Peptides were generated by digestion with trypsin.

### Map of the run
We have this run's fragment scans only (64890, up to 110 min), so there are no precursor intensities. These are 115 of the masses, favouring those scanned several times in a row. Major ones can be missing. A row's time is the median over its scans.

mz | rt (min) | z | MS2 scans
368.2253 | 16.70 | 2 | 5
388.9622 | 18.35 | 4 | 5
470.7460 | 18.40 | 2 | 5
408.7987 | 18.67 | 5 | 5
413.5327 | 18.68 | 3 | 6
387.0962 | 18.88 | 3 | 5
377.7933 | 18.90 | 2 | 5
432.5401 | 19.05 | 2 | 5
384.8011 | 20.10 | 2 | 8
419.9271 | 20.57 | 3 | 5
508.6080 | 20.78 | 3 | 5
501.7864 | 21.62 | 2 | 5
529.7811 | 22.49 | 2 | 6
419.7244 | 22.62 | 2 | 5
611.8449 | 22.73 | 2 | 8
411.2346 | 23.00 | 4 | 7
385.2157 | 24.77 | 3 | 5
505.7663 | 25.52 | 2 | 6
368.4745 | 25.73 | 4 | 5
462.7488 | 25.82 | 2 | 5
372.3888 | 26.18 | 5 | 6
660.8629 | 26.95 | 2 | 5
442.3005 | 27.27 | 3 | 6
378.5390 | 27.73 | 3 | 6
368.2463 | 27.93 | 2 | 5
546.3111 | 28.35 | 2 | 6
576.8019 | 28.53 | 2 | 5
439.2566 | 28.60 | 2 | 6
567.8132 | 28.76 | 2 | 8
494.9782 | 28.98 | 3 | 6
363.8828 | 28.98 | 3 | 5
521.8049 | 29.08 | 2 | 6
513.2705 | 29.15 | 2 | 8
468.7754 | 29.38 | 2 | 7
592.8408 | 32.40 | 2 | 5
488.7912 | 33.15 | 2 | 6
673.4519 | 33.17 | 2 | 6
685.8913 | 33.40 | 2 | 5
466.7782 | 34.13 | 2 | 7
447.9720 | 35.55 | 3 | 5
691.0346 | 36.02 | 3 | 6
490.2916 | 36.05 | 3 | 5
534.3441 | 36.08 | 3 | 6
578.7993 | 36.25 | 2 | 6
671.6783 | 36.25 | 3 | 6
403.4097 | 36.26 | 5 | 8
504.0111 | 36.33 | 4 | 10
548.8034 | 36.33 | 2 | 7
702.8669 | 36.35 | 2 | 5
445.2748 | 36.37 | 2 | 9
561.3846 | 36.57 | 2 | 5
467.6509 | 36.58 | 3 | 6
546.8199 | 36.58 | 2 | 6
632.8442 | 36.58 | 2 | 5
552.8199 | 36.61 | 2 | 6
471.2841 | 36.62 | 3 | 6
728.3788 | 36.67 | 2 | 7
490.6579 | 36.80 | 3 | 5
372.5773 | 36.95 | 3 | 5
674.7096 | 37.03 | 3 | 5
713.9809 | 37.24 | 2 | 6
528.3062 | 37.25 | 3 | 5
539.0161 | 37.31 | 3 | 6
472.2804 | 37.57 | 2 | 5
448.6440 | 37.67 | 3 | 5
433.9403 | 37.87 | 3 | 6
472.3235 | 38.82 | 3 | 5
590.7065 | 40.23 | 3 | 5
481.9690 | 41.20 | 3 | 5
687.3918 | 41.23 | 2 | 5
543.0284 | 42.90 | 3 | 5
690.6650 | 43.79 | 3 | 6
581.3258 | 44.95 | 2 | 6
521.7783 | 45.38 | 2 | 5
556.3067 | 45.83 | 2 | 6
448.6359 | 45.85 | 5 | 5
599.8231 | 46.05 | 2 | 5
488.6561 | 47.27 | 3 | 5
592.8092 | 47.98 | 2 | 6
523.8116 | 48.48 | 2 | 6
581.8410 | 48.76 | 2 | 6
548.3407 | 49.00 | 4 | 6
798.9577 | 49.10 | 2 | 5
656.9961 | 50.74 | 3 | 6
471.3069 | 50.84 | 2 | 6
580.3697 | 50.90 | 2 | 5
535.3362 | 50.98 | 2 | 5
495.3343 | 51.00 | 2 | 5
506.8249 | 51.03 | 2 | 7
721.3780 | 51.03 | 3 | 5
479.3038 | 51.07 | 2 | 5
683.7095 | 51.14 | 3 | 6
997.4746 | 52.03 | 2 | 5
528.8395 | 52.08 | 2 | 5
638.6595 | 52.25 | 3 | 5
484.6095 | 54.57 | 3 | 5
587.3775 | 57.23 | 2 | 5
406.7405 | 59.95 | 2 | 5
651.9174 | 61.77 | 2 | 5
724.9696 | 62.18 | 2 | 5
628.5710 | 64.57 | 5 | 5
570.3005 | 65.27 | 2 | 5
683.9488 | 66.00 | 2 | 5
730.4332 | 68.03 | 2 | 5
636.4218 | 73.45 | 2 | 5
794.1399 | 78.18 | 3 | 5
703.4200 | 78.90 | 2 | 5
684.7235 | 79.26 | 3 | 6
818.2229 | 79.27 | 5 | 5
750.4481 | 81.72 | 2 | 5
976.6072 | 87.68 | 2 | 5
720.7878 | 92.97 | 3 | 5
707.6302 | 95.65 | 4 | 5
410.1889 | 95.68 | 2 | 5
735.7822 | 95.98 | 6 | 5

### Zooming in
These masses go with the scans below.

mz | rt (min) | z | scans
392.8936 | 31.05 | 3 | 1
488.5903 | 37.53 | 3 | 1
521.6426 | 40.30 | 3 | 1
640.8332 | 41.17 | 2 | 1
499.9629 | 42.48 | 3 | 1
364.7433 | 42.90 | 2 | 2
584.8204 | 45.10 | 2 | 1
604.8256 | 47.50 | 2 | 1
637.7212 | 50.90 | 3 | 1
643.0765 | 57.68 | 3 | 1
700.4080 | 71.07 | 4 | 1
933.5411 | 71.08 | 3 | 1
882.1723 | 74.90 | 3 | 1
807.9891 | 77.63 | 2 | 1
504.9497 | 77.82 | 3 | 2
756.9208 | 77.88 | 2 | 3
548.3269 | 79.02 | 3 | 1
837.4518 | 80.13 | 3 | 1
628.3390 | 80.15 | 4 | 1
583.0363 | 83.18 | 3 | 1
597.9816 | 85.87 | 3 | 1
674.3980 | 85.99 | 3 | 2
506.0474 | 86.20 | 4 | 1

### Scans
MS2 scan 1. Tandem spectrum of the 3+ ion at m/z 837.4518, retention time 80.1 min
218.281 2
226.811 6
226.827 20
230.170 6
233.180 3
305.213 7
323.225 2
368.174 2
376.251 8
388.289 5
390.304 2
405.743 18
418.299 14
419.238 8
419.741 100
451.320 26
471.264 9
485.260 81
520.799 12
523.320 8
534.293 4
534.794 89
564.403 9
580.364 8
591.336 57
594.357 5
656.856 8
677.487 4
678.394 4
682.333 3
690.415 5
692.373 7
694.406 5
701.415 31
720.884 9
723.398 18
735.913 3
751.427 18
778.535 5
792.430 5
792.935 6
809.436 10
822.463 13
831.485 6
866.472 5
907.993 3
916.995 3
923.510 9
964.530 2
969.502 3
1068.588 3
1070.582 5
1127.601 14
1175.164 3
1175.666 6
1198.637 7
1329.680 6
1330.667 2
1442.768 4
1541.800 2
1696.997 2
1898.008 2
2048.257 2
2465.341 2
Shortlist:
1. (tmtpro)-IPADHMVLMAGFTAGNEK(tmtpro) | firm, 99%
Peaks accounted for:
  305.213 cleaved tag
  368.174 internal HMV
  390.304 a(1)
  418.299 b(1)
  419.741 b(5)++
  451.320 y(1)
  485.260 b(6)++
  534.794 b(7)++
  580.364 y(2)
  591.336 b(8)++
  656.856 b(9)++
  692.373 b(10)++
  694.406 y(3)
  701.415 b(4)
  720.884 b(11)++
  751.427 y(4)
  822.463 y(5)
  923.510 y(6)
  1068.588 b(7)
  1070.582 y(7)
  1127.601 y(8)
  1198.637 y(9)
  1329.680 y(10)
  1442.768 y(11)

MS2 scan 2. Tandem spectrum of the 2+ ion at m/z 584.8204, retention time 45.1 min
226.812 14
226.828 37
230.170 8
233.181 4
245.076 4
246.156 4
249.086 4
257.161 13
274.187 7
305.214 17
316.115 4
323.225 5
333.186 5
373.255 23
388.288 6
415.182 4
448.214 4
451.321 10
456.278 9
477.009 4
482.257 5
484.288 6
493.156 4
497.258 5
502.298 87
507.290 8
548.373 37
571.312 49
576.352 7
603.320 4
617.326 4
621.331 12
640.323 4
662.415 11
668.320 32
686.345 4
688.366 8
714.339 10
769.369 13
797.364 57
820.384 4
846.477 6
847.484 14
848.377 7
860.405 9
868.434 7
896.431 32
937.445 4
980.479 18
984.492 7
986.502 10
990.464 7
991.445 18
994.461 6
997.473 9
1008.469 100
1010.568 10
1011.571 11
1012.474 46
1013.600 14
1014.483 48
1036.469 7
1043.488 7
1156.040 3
Shortlist: unknown

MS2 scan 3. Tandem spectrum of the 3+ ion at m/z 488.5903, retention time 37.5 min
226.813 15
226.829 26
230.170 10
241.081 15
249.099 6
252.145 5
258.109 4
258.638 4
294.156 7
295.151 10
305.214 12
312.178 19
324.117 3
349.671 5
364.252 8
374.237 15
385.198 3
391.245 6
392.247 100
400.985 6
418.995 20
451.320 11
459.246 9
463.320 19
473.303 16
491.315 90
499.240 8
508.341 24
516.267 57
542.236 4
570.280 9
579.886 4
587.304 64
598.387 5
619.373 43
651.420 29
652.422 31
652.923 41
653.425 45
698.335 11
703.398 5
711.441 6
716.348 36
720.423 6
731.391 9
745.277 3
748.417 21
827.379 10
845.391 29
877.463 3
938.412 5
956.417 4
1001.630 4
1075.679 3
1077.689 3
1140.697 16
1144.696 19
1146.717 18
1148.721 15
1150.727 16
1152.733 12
Shortlist:
1. (tmtpro)-SVQEEAGFHR | firm, 99%
Peaks accounted for:
  258.109 internal QE
  258.638 y(4)++
  294.156 y(5)++
  295.151 y(2)-NH3
  305.214 cleaved tag
  312.178 y(2)
  349.671 y(6)-H2O++
  364.252 a(1)
  392.247 b(1)
  459.246 y(3)
  463.320 a(2)
  473.303 b(2)-H2O
  491.315 b(2)
  499.240 y(4)-NH3
  516.267 y(4)
  570.280 y(5)-NH3
  587.304 y(5)
  619.373 b(3)
  698.335 y(6)-H2O
  716.348 y(6)
  720.423 a(4)
  731.391 b(4)-NH3
  748.417 b(4)
  827.379 y(7)-H2O
  845.391 y(7)
  877.463 b(5)
  956.417 y(8)-NH3

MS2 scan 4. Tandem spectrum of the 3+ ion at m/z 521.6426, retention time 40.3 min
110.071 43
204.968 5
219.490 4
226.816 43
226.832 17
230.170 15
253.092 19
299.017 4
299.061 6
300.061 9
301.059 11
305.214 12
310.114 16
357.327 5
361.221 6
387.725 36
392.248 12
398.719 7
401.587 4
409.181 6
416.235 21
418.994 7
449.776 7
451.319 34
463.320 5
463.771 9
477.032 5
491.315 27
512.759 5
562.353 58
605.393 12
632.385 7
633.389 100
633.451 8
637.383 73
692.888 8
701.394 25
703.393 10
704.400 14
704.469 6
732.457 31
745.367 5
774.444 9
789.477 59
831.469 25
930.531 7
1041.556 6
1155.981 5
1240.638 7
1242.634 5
Shortlist:
1. (tmtpro)-SVAAVGHDAK(tmtpro) | firm, 99%
Peaks accounted for:
  110.071 imm. H
  253.092 internal HD
  305.214 cleaved tag
  310.114 internal GHD
  387.725 y(4)++
  392.248 b(1)
  409.181 internal VGHD
  416.235 y(5)++
  451.319 y(1)
  463.320 a(2)
  463.771 b(7)++
  491.315 b(2)
  562.353 b(3)
  605.393 a(4)
  633.389 b(4)
  637.383 y(3)
  732.457 b(5)
  774.444 y(4)
  789.477 b(6)
  831.469 y(5)
  930.531 y(6)
  1041.556 b(8)

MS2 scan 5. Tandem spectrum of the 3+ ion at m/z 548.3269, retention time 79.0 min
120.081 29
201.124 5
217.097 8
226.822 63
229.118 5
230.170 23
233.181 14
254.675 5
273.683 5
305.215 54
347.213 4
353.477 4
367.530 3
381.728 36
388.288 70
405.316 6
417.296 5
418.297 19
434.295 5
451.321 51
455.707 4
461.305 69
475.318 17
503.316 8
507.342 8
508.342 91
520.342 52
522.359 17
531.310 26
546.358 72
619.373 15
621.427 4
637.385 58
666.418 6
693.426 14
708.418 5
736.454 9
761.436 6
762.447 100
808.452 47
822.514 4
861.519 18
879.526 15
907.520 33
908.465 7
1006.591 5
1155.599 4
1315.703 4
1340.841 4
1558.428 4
Shortlist:
1. (tmtpro)-LGAFS(fo)VVEGK(tmtpro) | good, 90%
Peaks accounted for:
  120.081 imm. F
  201.124 internal VE-CO
  229.118 internal VE
  254.675 y(2)++
  305.215 cleaved tag
  418.297 b(1)
  434.295 y(1)-NH3
  451.321 y(1)
  475.318 b(2)
  508.342 y(2)
  546.358 b(3)
  619.373 y(3)-H2O
  637.385 y(3)
  693.426 b(4)
  736.454 y(4)
  808.452 b(5)
  879.526 a(6)
  907.520 b(6)
  1006.591 b(7)

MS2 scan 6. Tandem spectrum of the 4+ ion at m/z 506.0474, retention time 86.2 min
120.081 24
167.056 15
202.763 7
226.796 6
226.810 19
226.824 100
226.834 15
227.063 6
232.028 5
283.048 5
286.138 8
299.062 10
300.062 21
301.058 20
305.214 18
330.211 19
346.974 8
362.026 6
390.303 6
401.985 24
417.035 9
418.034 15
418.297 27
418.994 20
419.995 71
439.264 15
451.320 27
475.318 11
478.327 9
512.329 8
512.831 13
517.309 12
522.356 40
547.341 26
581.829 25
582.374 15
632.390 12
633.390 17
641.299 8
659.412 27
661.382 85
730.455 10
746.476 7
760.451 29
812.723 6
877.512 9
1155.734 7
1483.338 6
Shortlist:
1. (tmtpro)-LENVVEGVFAHAK(tmtpro) | firm, 99%
Peaks accounted for:
  120.081 imm. F
  286.138 internal VEG
  305.214 cleaved tag
  330.211 y(3)++
  390.303 a(1)
  418.297 b(1)
  439.264 y(5)++
  451.320 y(1)
  517.309 y(7)++
  522.356 y(2)
  547.341 b(2)
  581.829 y(8)++
  633.390 a(3)
  659.412 y(3)
  661.382 b(3)
  730.455 y(4)
  760.451 b(4)
  877.512 y(5)

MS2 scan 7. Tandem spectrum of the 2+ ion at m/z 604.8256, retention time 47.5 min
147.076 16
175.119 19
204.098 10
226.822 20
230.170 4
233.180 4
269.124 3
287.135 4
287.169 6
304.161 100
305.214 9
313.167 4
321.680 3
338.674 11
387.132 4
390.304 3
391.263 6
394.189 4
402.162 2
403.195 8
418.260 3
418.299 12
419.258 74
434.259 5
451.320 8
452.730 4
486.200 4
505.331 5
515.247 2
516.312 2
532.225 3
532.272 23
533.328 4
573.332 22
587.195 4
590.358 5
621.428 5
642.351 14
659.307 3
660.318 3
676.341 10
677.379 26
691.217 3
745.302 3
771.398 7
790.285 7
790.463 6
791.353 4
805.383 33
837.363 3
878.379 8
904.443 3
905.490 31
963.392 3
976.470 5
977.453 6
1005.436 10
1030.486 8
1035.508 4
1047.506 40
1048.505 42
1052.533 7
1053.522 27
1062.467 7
Shortlist:
1. (tmtpro)-LSGDLDER | firm, 99%
Peaks accounted for:
  175.119 y(1)
  287.135 y(2)-NH3
  304.161 y(2)
  305.214 cleaved tag
  390.304 a(1)
  402.162 y(3)-NH3
  418.299 b(1)
  505.331 b(2)
  515.247 y(4)-NH3
  532.272 y(4)
  677.379 b(4)
  790.463 b(5)
  791.353 y(7)
  905.490 b(6)

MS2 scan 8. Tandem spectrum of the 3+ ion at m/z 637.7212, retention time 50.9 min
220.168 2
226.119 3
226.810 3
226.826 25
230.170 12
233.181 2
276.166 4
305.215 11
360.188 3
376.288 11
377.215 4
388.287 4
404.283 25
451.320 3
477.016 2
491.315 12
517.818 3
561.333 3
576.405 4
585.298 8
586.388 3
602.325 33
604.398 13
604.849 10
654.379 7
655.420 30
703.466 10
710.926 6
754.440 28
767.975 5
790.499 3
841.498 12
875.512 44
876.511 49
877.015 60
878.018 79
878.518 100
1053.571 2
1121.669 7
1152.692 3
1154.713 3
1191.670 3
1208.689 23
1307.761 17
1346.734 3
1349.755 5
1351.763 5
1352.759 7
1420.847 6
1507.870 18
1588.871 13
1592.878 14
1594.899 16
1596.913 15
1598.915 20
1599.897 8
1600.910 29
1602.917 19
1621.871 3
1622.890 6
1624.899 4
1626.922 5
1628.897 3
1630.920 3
Shortlist:
1. (tmtpro)-VSIVSSK(tmtpro)PQTTR | firm, 99%
Peaks accounted for:
  276.166 y(2)
  305.215 cleaved tag
  360.188 y(3)-NH3
  376.288 a(1)
  377.215 y(3)
  404.283 b(1)
  491.315 b(2)
  517.818 y(6)++
  561.333 y(7)++
  576.405 a(3)
  585.298 y(5)-NH3
  586.388 b(3)-H2O
  602.325 y(5)
  604.398 b(3)
  604.849 y(8)++
  654.379 y(9)++
  655.420 b(7)++
  703.466 b(4)
  710.926 y(10)++
  754.440 y(11)++
  767.975 b(9)++
  790.499 b(5)
  1121.669 y(7)
  1191.670 y(8)-NH3
  1208.689 y(8)
  1307.761 y(9)
  1420.847 y(10)
  1507.870 y(11)

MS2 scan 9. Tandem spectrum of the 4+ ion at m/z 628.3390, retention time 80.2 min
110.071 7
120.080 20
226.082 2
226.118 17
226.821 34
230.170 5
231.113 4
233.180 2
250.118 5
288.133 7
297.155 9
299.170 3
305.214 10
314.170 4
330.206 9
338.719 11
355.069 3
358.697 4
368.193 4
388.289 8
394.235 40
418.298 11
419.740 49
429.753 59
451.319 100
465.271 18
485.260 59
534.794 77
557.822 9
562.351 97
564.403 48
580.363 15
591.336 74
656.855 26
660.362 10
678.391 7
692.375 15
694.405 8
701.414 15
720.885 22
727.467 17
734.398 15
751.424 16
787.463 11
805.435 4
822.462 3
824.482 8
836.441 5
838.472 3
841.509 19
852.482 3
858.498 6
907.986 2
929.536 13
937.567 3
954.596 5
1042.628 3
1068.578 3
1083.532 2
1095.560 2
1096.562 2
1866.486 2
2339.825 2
Same neutral mass as scan 1, at another charge and at about the same time. Shared peaks include that scan's b(9)++, b(10)++, b(11)++, y(1), y(2), y(3), y(4) and y(5).
Shortlist:
1. (tmtpro)-IPADHMVLMAGFTAGNEK(tmtpro) | firm, 99%
Peaks accounted for:
  110.071 imm. H
  120.080 imm. F
  305.214 cleaved tag
  418.298 b(1)
  419.740 b(5)++
  451.319 y(1)
  485.260 b(6)++
  534.794 b(7)++
  562.351 y(2)-H2O
  580.363 y(2)
  591.336 b(8)++
  656.855 b(9)++
  692.375 b(10)++
  694.405 y(3)
  701.414 b(4)
  720.885 b(11)++
  734.398 y(4)-NH3
  751.424 y(4)
  805.435 y(5)-NH3
  822.462 y(5)
  838.472 b(5)
  1068.578 b(7)

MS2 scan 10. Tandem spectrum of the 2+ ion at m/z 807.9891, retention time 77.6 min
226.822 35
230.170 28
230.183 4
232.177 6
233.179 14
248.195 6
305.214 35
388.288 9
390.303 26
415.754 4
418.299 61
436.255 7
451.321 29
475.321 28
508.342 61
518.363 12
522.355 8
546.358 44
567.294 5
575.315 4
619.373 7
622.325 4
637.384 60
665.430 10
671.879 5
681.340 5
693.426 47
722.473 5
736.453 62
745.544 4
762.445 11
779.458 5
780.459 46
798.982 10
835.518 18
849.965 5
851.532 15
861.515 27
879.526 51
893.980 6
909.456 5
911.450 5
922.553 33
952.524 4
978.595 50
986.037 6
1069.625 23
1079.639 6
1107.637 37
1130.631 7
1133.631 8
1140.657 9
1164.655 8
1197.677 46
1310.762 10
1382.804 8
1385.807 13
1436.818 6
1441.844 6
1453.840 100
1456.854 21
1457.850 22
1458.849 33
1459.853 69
Against scan 5, the neutral mass is about 28.00 Da lighter. Shared peaks include scan 5's b(1), b(2), b(3), b(4), y(1), y(2), y(3) and y(4). Moved by the same mass: scan 5's b(5) to 780.459, b(6) to 879.526, b(7) to 978.595.
Shortlist:
1. (tmtpro)-LGAFSVVEGK(tmtpro) | firm, 99%
Peaks accounted for:
  305.214 cleaved tag
  390.303 a(1)
  418.299 b(1)
  451.321 y(1)
  475.321 b(2)
  508.342 y(2)
  518.363 a(3)
  546.358 b(3)
  619.373 y(3)-H2O
  637.384 y(3)
  665.430 a(4)
  693.426 b(4)
  736.453 y(4)
  762.445 b(5)-H2O
  780.459 b(5)
  798.982 parent-H2O++
  835.518 y(5)
  851.532 a(6)
  861.515 b(6)-H2O
  879.526 b(6)
  922.553 y(6)
  978.595 b(7)
  1069.625 y(7)
  1079.639 a(8)
  1107.637 b(8)
  1140.657 y(8)
  1164.655 b(9)
  1197.677 y(9)

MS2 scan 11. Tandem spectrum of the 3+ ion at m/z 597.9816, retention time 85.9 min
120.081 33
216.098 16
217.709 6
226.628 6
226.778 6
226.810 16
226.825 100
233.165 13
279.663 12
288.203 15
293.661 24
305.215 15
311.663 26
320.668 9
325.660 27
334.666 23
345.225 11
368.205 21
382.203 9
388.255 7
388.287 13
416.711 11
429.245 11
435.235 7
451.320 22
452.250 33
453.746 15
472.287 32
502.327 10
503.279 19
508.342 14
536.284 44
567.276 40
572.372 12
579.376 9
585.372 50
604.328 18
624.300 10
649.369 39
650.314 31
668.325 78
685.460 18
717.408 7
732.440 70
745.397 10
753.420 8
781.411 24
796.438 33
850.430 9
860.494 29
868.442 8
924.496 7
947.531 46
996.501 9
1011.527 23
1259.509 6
Shortlist:
1. (tmtpro)-M(ox)DTISQFLTM(ox)IR | firm, 99%
Peaks accounted for:
  120.081 imm. F
  288.203 y(2)
  305.215 cleaved tag
  435.235 y(3)
  452.250 b(1)
  453.746 y(7)-H2O++
  472.287 y(4)-CH4SO
  503.279 b(2)-CH4SO
  536.284 y(4)
  567.276 b(2)
  585.372 y(5)-CH4SO
  604.328 y(10)-H2O++
  649.369 y(5)
  650.314 b(3)-H2O
  668.325 b(3)
  717.408 b(4)-CH4SO
  732.440 y(6)-CH4SO
  781.411 b(4)
  796.438 y(6)
  850.430 b(5)-H2O
  860.494 y(7)-CH4SO
  868.442 b(5)
  924.496 y(7)
  947.531 y(8)-CH4SO
  996.501 b(6)
  1011.527 y(8)

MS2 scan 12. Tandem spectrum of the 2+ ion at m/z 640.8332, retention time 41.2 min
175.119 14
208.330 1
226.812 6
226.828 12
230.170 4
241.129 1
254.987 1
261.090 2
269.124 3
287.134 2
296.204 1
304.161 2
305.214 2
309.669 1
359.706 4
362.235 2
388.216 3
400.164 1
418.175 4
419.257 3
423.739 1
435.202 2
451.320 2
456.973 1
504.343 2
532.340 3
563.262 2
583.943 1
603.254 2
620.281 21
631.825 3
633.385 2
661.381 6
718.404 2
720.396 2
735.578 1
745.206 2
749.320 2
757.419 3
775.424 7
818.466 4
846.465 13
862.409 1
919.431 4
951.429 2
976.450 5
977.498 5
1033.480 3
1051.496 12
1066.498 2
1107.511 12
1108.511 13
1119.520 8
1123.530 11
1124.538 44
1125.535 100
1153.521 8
Shortlist:
1. (tmtpro)-GGLEGGAMER | firm, 99%
Peaks accounted for:
  175.119 y(1)
  287.134 y(2)-NH3
  304.161 y(2)
  305.214 cleaved tag
  362.235 b(1)
  418.175 y(3)-NH3
  419.257 b(2)
  435.202 y(3)
  504.343 a(3)
  532.340 b(3)
  563.262 y(5)
  603.254 y(6)-NH3
  620.281 y(6)
  631.825 parent-H2O++
  633.385 a(4)
  661.381 b(4)
  718.404 b(5)
  749.320 y(7)
  757.419 b(6)-H2O
  775.424 b(6)
  818.466 a(7)
  846.465 b(7)
  862.409 y(8)
  919.431 y(9)
  977.498 b(8)

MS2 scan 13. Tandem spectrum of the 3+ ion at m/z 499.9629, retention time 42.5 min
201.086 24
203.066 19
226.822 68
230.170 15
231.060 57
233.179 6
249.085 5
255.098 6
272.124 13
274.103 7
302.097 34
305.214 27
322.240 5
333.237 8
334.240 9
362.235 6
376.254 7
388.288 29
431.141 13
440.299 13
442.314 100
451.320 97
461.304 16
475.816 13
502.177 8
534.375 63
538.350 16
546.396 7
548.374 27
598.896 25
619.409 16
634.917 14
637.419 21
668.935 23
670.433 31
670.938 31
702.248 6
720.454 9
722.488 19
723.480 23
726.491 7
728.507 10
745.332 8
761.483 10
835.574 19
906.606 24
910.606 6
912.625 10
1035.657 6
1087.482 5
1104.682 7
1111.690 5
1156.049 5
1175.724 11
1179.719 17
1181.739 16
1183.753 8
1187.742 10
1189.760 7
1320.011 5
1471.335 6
Shortlist:
1. DDAEALK(tmtpro)K(tmtpro) | firm, 99%
Peaks accounted for:
  203.066 a(2)
  231.060 b(2)
  272.124 internal AEA
  274.103 a(3)
  302.097 b(3)
  305.214 cleaved tag
  431.141 b(4)
  442.314 y(2)++
  451.320 y(1)
  502.177 b(5)
  534.375 y(4)++
  598.896 y(5)++

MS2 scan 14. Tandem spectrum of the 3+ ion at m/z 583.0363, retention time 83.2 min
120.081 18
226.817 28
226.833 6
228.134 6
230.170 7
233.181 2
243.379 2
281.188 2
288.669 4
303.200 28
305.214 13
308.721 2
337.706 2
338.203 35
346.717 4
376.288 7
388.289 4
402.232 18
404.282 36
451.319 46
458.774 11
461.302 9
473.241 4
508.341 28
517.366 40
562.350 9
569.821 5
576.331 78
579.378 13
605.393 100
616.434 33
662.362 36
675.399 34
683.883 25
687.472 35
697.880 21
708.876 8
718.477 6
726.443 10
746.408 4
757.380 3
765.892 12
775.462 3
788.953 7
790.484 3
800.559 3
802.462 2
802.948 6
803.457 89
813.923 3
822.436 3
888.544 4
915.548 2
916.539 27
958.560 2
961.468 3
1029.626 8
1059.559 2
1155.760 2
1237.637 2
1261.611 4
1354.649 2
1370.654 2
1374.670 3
Shortlist:
1. (tmtpro)-GVDVQLLIPGK(tmtpro) | good, 90%
2. (tmtpro)-GVDVQILIPGK(tmtpro) | speculative, 5%
The sequence fits with Ile and with Leu.
Peaks accounted for, assuming the first:
  228.134 internal VQ
  303.200 y(3)++
  305.214 cleaved tag
  451.319 y(1)
  461.302 b(2)
  508.341 y(2)
  576.331 b(3)
  605.393 y(3)
  675.399 b(4)
  718.477 y(4)
  775.462 a(5)
  803.457 b(5)
  888.544 a(6)
  916.539 b(6)
  1029.626 b(7)

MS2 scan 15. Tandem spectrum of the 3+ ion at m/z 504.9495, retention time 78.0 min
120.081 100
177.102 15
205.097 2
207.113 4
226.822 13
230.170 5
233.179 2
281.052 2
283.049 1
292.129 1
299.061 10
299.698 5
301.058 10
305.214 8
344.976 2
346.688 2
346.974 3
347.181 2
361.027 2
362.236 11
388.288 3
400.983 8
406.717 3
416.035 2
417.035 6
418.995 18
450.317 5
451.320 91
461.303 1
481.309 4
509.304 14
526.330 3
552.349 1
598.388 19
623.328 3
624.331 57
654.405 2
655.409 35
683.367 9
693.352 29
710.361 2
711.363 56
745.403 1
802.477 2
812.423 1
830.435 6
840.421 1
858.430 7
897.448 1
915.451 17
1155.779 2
Shortlist:
1. (tmtpro)-GFDSFGFK(tmtpro) | firm, 99%
Peaks accounted for:
  120.081 imm. F
  177.102 internal FG-CO
  205.097 internal FG
  292.129 internal SFG
  299.698 y(2)++
  305.214 cleaved tag
  362.236 b(1)
  451.320 y(1)
  481.309 a(2)
  509.304 b(2)
  598.388 y(2)
  624.331 b(3)
  655.409 y(3)
  683.367 a(4)
  693.352 b(4)-H2O
  711.363 b(4)
  802.477 y(4)
  830.435 a(5)
  840.421 b(5)-H2O
  858.430 b(5)
  897.448 b(6)-H2O
  915.451 b(6)

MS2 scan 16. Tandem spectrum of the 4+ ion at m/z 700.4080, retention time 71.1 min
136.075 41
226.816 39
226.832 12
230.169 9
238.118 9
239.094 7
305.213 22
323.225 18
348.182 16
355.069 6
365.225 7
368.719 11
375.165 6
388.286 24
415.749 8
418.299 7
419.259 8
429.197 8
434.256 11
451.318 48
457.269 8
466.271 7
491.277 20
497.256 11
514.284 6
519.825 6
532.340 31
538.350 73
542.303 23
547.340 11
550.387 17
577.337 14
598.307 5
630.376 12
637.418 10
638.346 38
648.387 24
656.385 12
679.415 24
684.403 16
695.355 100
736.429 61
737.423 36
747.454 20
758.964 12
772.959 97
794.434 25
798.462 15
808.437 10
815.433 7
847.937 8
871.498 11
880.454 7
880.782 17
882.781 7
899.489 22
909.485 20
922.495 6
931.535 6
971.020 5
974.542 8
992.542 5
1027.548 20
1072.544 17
Shortlist:
1. (tmtpro)-EITVTTYK(tmtpro)PFTGAGSVSK(tmtpro) | good, 90%
Peaks accounted for:
  136.075 imm. Y
  305.213 cleaved tag
  434.256 b(1)
  451.318 y(1)
  538.350 y(2)
  547.340 b(2)
  630.376 b(3)-H2O
  637.418 y(3)
  648.387 b(3)
  747.454 b(4)
  772.959 b(8)++
  798.462 internal TTYK(tmtpro)
  931.535 b(6)-H2O
Probably co-isolated: (tmtpro)-NIFGYQYTIPTHQGR, charge 3, m/z 700.37; its peaks: y(4) 497.256, b(2) 532.340, y(5) 598.307, y(6) 695.355, b(4) 736.429, y(7) 808.437, b(5) 899.489, y(8) 909.485, b(6) 1027.548, y(9) 1072.544

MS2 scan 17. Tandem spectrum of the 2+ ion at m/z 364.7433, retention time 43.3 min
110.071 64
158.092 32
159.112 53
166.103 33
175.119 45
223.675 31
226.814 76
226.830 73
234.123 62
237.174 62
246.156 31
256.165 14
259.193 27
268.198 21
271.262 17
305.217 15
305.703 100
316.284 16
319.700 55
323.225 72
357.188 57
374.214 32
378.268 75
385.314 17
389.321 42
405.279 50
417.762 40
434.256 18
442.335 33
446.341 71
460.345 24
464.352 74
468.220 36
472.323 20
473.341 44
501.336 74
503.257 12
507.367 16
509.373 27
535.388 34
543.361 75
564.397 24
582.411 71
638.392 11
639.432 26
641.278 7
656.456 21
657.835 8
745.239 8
Shortlist: none found

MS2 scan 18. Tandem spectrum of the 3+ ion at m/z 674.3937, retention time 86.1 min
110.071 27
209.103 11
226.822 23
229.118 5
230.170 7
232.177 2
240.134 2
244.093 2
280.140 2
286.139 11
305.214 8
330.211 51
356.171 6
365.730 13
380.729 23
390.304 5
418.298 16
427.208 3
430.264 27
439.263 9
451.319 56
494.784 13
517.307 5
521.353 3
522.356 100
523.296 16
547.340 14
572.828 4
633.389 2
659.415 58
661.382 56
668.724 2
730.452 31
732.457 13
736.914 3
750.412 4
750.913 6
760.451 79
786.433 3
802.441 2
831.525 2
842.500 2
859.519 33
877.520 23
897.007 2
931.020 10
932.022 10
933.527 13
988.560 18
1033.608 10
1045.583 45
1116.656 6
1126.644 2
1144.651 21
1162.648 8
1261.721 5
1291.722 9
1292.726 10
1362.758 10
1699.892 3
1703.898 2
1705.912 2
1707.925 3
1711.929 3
The same neutral mass as scan 6, in a different charge state and at about the same time. Shared peaks include scan 6's y(1), y(2), y(3), y(3)++, y(4), y(5), y(5)++ and y(7)++.
Shortlist:
1. (tmtpro)-LENVVEGVFAHAK(tmtpro) | firm, 99%
Peaks accounted for:
  110.071 imm. H
  209.103 internal AH
  229.118 internal VE
  244.093 internal EN
  280.140 internal AHA
  286.139 internal VEG
  305.214 cleaved tag
  330.211 y(3)++
  356.171 internal FAH
  365.730 y(4)++
  390.304 a(1)
  418.298 b(1)
  427.208 internal FAHA
  439.263 y(5)++
  451.319 y(1)
  517.307 y(7)++
  522.356 y(2)
  547.340 b(2)
  572.828 y(8)-H2O++
  633.389 a(3)
  659.415 y(3)
  661.382 b(3)
  730.452 y(4)
  732.457 a(4)
  750.412 b(11)++
  750.913 b(11)++ 13C
  760.451 b(4)
  802.441 y(12)++
  831.525 a(5)
  842.500 b(5)-NH3
  859.519 b(5)
  877.520 y(5)
  988.560 b(6)
  1033.608 y(7)
  1045.583 b(7)
  1116.656 a(8)
  1126.644 b(8)-H2O
  1144.651 b(8)
  1162.648 y(8)
  1261.721 y(9)
  1291.722 b(9)
  1292.726 b(9) 13C
  1362.758 b(10)

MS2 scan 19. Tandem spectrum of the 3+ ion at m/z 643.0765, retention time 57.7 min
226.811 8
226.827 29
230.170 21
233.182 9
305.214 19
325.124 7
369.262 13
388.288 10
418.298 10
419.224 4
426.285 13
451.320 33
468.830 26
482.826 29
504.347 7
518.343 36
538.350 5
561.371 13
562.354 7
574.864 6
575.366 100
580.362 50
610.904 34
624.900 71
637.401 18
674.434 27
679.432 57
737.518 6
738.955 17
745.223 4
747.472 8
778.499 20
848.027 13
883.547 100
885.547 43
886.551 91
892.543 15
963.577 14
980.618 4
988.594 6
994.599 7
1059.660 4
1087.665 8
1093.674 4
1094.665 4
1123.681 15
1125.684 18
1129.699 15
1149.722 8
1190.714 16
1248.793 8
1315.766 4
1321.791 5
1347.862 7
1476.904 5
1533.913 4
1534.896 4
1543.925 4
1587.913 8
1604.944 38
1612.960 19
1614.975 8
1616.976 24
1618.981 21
Shortlist:
1. (tmtpro)-K(tmtpro)GGLANVVEK(tmtpro) | firm, 99%
Peaks accounted for:
  305.214 cleaved tag
  369.262 b(1)++
  426.285 b(3)++
  451.320 y(1)
  482.826 b(4)++
  518.343 b(5)++
  562.354 y(2)-H2O
  575.366 b(6)++
  580.362 y(2)
  624.900 b(7)++
  637.401 parent-NH3+++
  674.434 b(8)++
  679.432 y(3)
  737.518 b(1)
  738.955 b(9)++
  778.499 y(4)
  892.543 y(5)
  963.577 y(6)
  1149.722 b(6)
  1190.714 y(9)
  1248.793 b(7)
  1347.862 b(8)
  1476.904 b(9)

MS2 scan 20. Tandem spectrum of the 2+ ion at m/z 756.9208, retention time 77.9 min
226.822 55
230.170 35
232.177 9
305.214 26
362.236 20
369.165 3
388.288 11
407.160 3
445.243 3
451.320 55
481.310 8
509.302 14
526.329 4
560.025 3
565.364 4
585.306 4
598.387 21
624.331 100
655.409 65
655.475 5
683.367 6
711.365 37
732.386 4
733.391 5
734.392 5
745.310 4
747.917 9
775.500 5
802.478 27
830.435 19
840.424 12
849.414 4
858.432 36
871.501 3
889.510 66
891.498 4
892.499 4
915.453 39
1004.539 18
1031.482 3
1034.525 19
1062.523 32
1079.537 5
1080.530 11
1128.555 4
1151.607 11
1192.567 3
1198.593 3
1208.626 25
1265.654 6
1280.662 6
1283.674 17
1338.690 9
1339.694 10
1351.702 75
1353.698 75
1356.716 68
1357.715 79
The same neutral mass as scan 15, at another charge and at about the same time. Shared peaks include scan 15's b(3), b(4), b(5), b(6), y(1), y(2), y(3) and y(4).
Shortlist:
1. (tmtpro)-GFDSFGFK(tmtpro) | firm, 99%
Peaks accounted for:
  305.214 cleaved tag
  362.236 b(1)
  451.320 y(1)
  481.310 a(2)
  509.302 b(2)
  598.387 y(2)
  624.331 b(3)
  655.409 y(3)
  683.367 a(4)
  711.365 b(4)
  747.917 parent-H2O++
  802.478 y(4)
  830.435 a(5)
  840.424 b(5)-H2O
  858.432 b(5)
  871.501 y(5)-H2O
  889.510 y(5)
  915.453 b(6)
  1004.539 y(6)
  1034.525 a(7)
  1062.523 b(7)
  1151.607 y(7)

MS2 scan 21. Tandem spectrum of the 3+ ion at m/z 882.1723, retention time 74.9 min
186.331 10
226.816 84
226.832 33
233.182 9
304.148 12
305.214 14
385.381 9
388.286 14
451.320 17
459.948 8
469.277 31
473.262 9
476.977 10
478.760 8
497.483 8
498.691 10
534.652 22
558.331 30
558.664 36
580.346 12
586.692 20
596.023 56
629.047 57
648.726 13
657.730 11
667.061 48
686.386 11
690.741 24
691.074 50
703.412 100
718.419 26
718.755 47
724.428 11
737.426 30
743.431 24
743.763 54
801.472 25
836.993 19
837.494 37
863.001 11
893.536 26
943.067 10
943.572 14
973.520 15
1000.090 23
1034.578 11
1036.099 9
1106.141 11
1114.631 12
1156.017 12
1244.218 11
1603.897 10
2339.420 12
Shortlist:
1. (tmtpro)-FQQAGHK(tmtpro)PVALVGGATGLIGD | firm, 99%
Peaks accounted for:
  304.148 y(3)
  305.214 cleaved tag
  580.346 b(2)
  703.412 b(7)++
  743.431 b(8)-NH3++
  801.472 b(9)++
  836.993 b(10)++
  837.494 b(10)++ 13C
  893.536 b(11)++
  943.067 b(12)++
  943.572 b(12)++ 13C
  973.520 b(6)
  1000.090 b(14)++
  1106.141 b(17)-NH3++
  1114.631 b(17)++

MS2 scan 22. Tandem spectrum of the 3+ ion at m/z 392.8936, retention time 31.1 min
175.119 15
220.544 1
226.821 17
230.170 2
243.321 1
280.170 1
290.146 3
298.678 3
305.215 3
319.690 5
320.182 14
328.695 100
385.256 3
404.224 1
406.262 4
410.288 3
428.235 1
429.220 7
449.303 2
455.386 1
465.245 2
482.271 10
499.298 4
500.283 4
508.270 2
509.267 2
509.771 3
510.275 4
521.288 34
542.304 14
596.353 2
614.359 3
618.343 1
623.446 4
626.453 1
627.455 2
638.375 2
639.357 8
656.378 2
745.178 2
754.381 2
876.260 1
Shortlist:
1. (tmtpro)-TDPIRDR | firm, 98%
Peaks accounted for:
  175.119 y(1)
  280.170 y(4)++
  290.146 y(2)
  305.215 cleaved tag
  319.690 y(5)-H2O++
  320.182 y(5)-NH3++
  328.695 y(5)++
  406.262 b(1)
  428.235 y(3)-H2O
  429.220 y(3)-NH3
  482.271 internal DPIR
  521.288 b(2)
  542.304 y(4)-NH3
  618.343 b(3)
  638.375 y(5)-H2O
  639.357 y(5)-NH3
  656.378 y(5)
  754.381 y(6)-NH3

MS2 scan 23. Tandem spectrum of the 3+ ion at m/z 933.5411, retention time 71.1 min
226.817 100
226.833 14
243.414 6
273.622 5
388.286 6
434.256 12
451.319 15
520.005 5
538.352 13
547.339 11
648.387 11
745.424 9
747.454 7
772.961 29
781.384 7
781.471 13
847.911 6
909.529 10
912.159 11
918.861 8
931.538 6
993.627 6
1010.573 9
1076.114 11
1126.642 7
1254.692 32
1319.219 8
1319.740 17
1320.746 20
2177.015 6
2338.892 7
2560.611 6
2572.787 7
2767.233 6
Same neutral mass as scan 16, in a different charge state and at about the same time. Shared peaks include scan 16's b(1), b(2), b(3), b(4), b(8)++, y(1) and y(2).
Shortlist:
1. (tmtpro)-EITVTTYK(tmtpro)PFTGAGSVSK(tmtpro) | firm, 99%
Peaks accounted for:
  434.256 b(1)
  451.319 y(1)
  538.352 y(2)
  547.339 b(2)
  648.387 b(3)
  747.454 b(4)
  772.961 b(8)++
  781.471 y(5)
  909.529 y(7)
  931.538 b(6)-H2O
  1010.573 y(8)
  1076.114 y(15)++
  1126.642 y(16)++
  1254.692 y(10)

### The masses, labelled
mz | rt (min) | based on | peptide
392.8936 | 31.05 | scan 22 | (tmtpro)-TDPIRDR
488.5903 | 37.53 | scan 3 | (tmtpro)-SVQEEAGFHR
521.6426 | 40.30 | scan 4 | (tmtpro)-SVAAVGHDAK(tmtpro)
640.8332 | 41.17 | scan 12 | (tmtpro)-GGLEGGAMER
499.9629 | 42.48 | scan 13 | DDAEALK(tmtpro)K(tmtpro)
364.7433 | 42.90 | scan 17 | unknown
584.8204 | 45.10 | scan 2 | unknown
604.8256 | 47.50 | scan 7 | (tmtpro)-LSGDLDER
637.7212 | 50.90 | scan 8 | (tmtpro)-VSIVSSK(tmtpro)PQTTR
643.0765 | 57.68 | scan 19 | (tmtpro)-K(tmtpro)GGLANVVEK(tmtpro)
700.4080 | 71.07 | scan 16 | (tmtpro)-EITVTTYK(tmtpro)PFTGAGSVSK(tmtpro)
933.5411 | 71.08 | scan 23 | (tmtpro)-EITVTTYK(tmtpro)PFTGAGSVSK(tmtpro)
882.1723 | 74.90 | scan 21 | (tmtpro)-FQQAGHK(tmtpro)PVALVGGATGLIGD
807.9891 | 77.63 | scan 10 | (tmtpro)-LGAFSVVEGK(tmtpro)
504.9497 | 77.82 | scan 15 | (tmtpro)-GFDSFGFK(tmtpro)
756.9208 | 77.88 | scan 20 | (tmtpro)-GFDSFGFK(tmtpro)
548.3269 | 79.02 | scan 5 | (tmtpro)-LGAFS(fo)VVEGK(tmtpro)
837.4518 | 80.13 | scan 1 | (tmtpro)-IPADHMVLMAGFTAGNEK(tmtpro)
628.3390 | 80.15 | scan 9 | (tmtpro)-IPADHMVLMAGFTAGNEK(tmtpro)
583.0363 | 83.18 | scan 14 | (tmtpro)-GVDVQLLIPGK(tmtpro)
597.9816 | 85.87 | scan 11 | (tmtpro)-M(ox)DTISQFLTM(ox)IR
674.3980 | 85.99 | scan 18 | (tmtpro)-LENVVEGVFAHAK(tmtpro)
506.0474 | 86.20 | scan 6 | (tmtpro)-LENVVEGVFAHAK(tmtpro)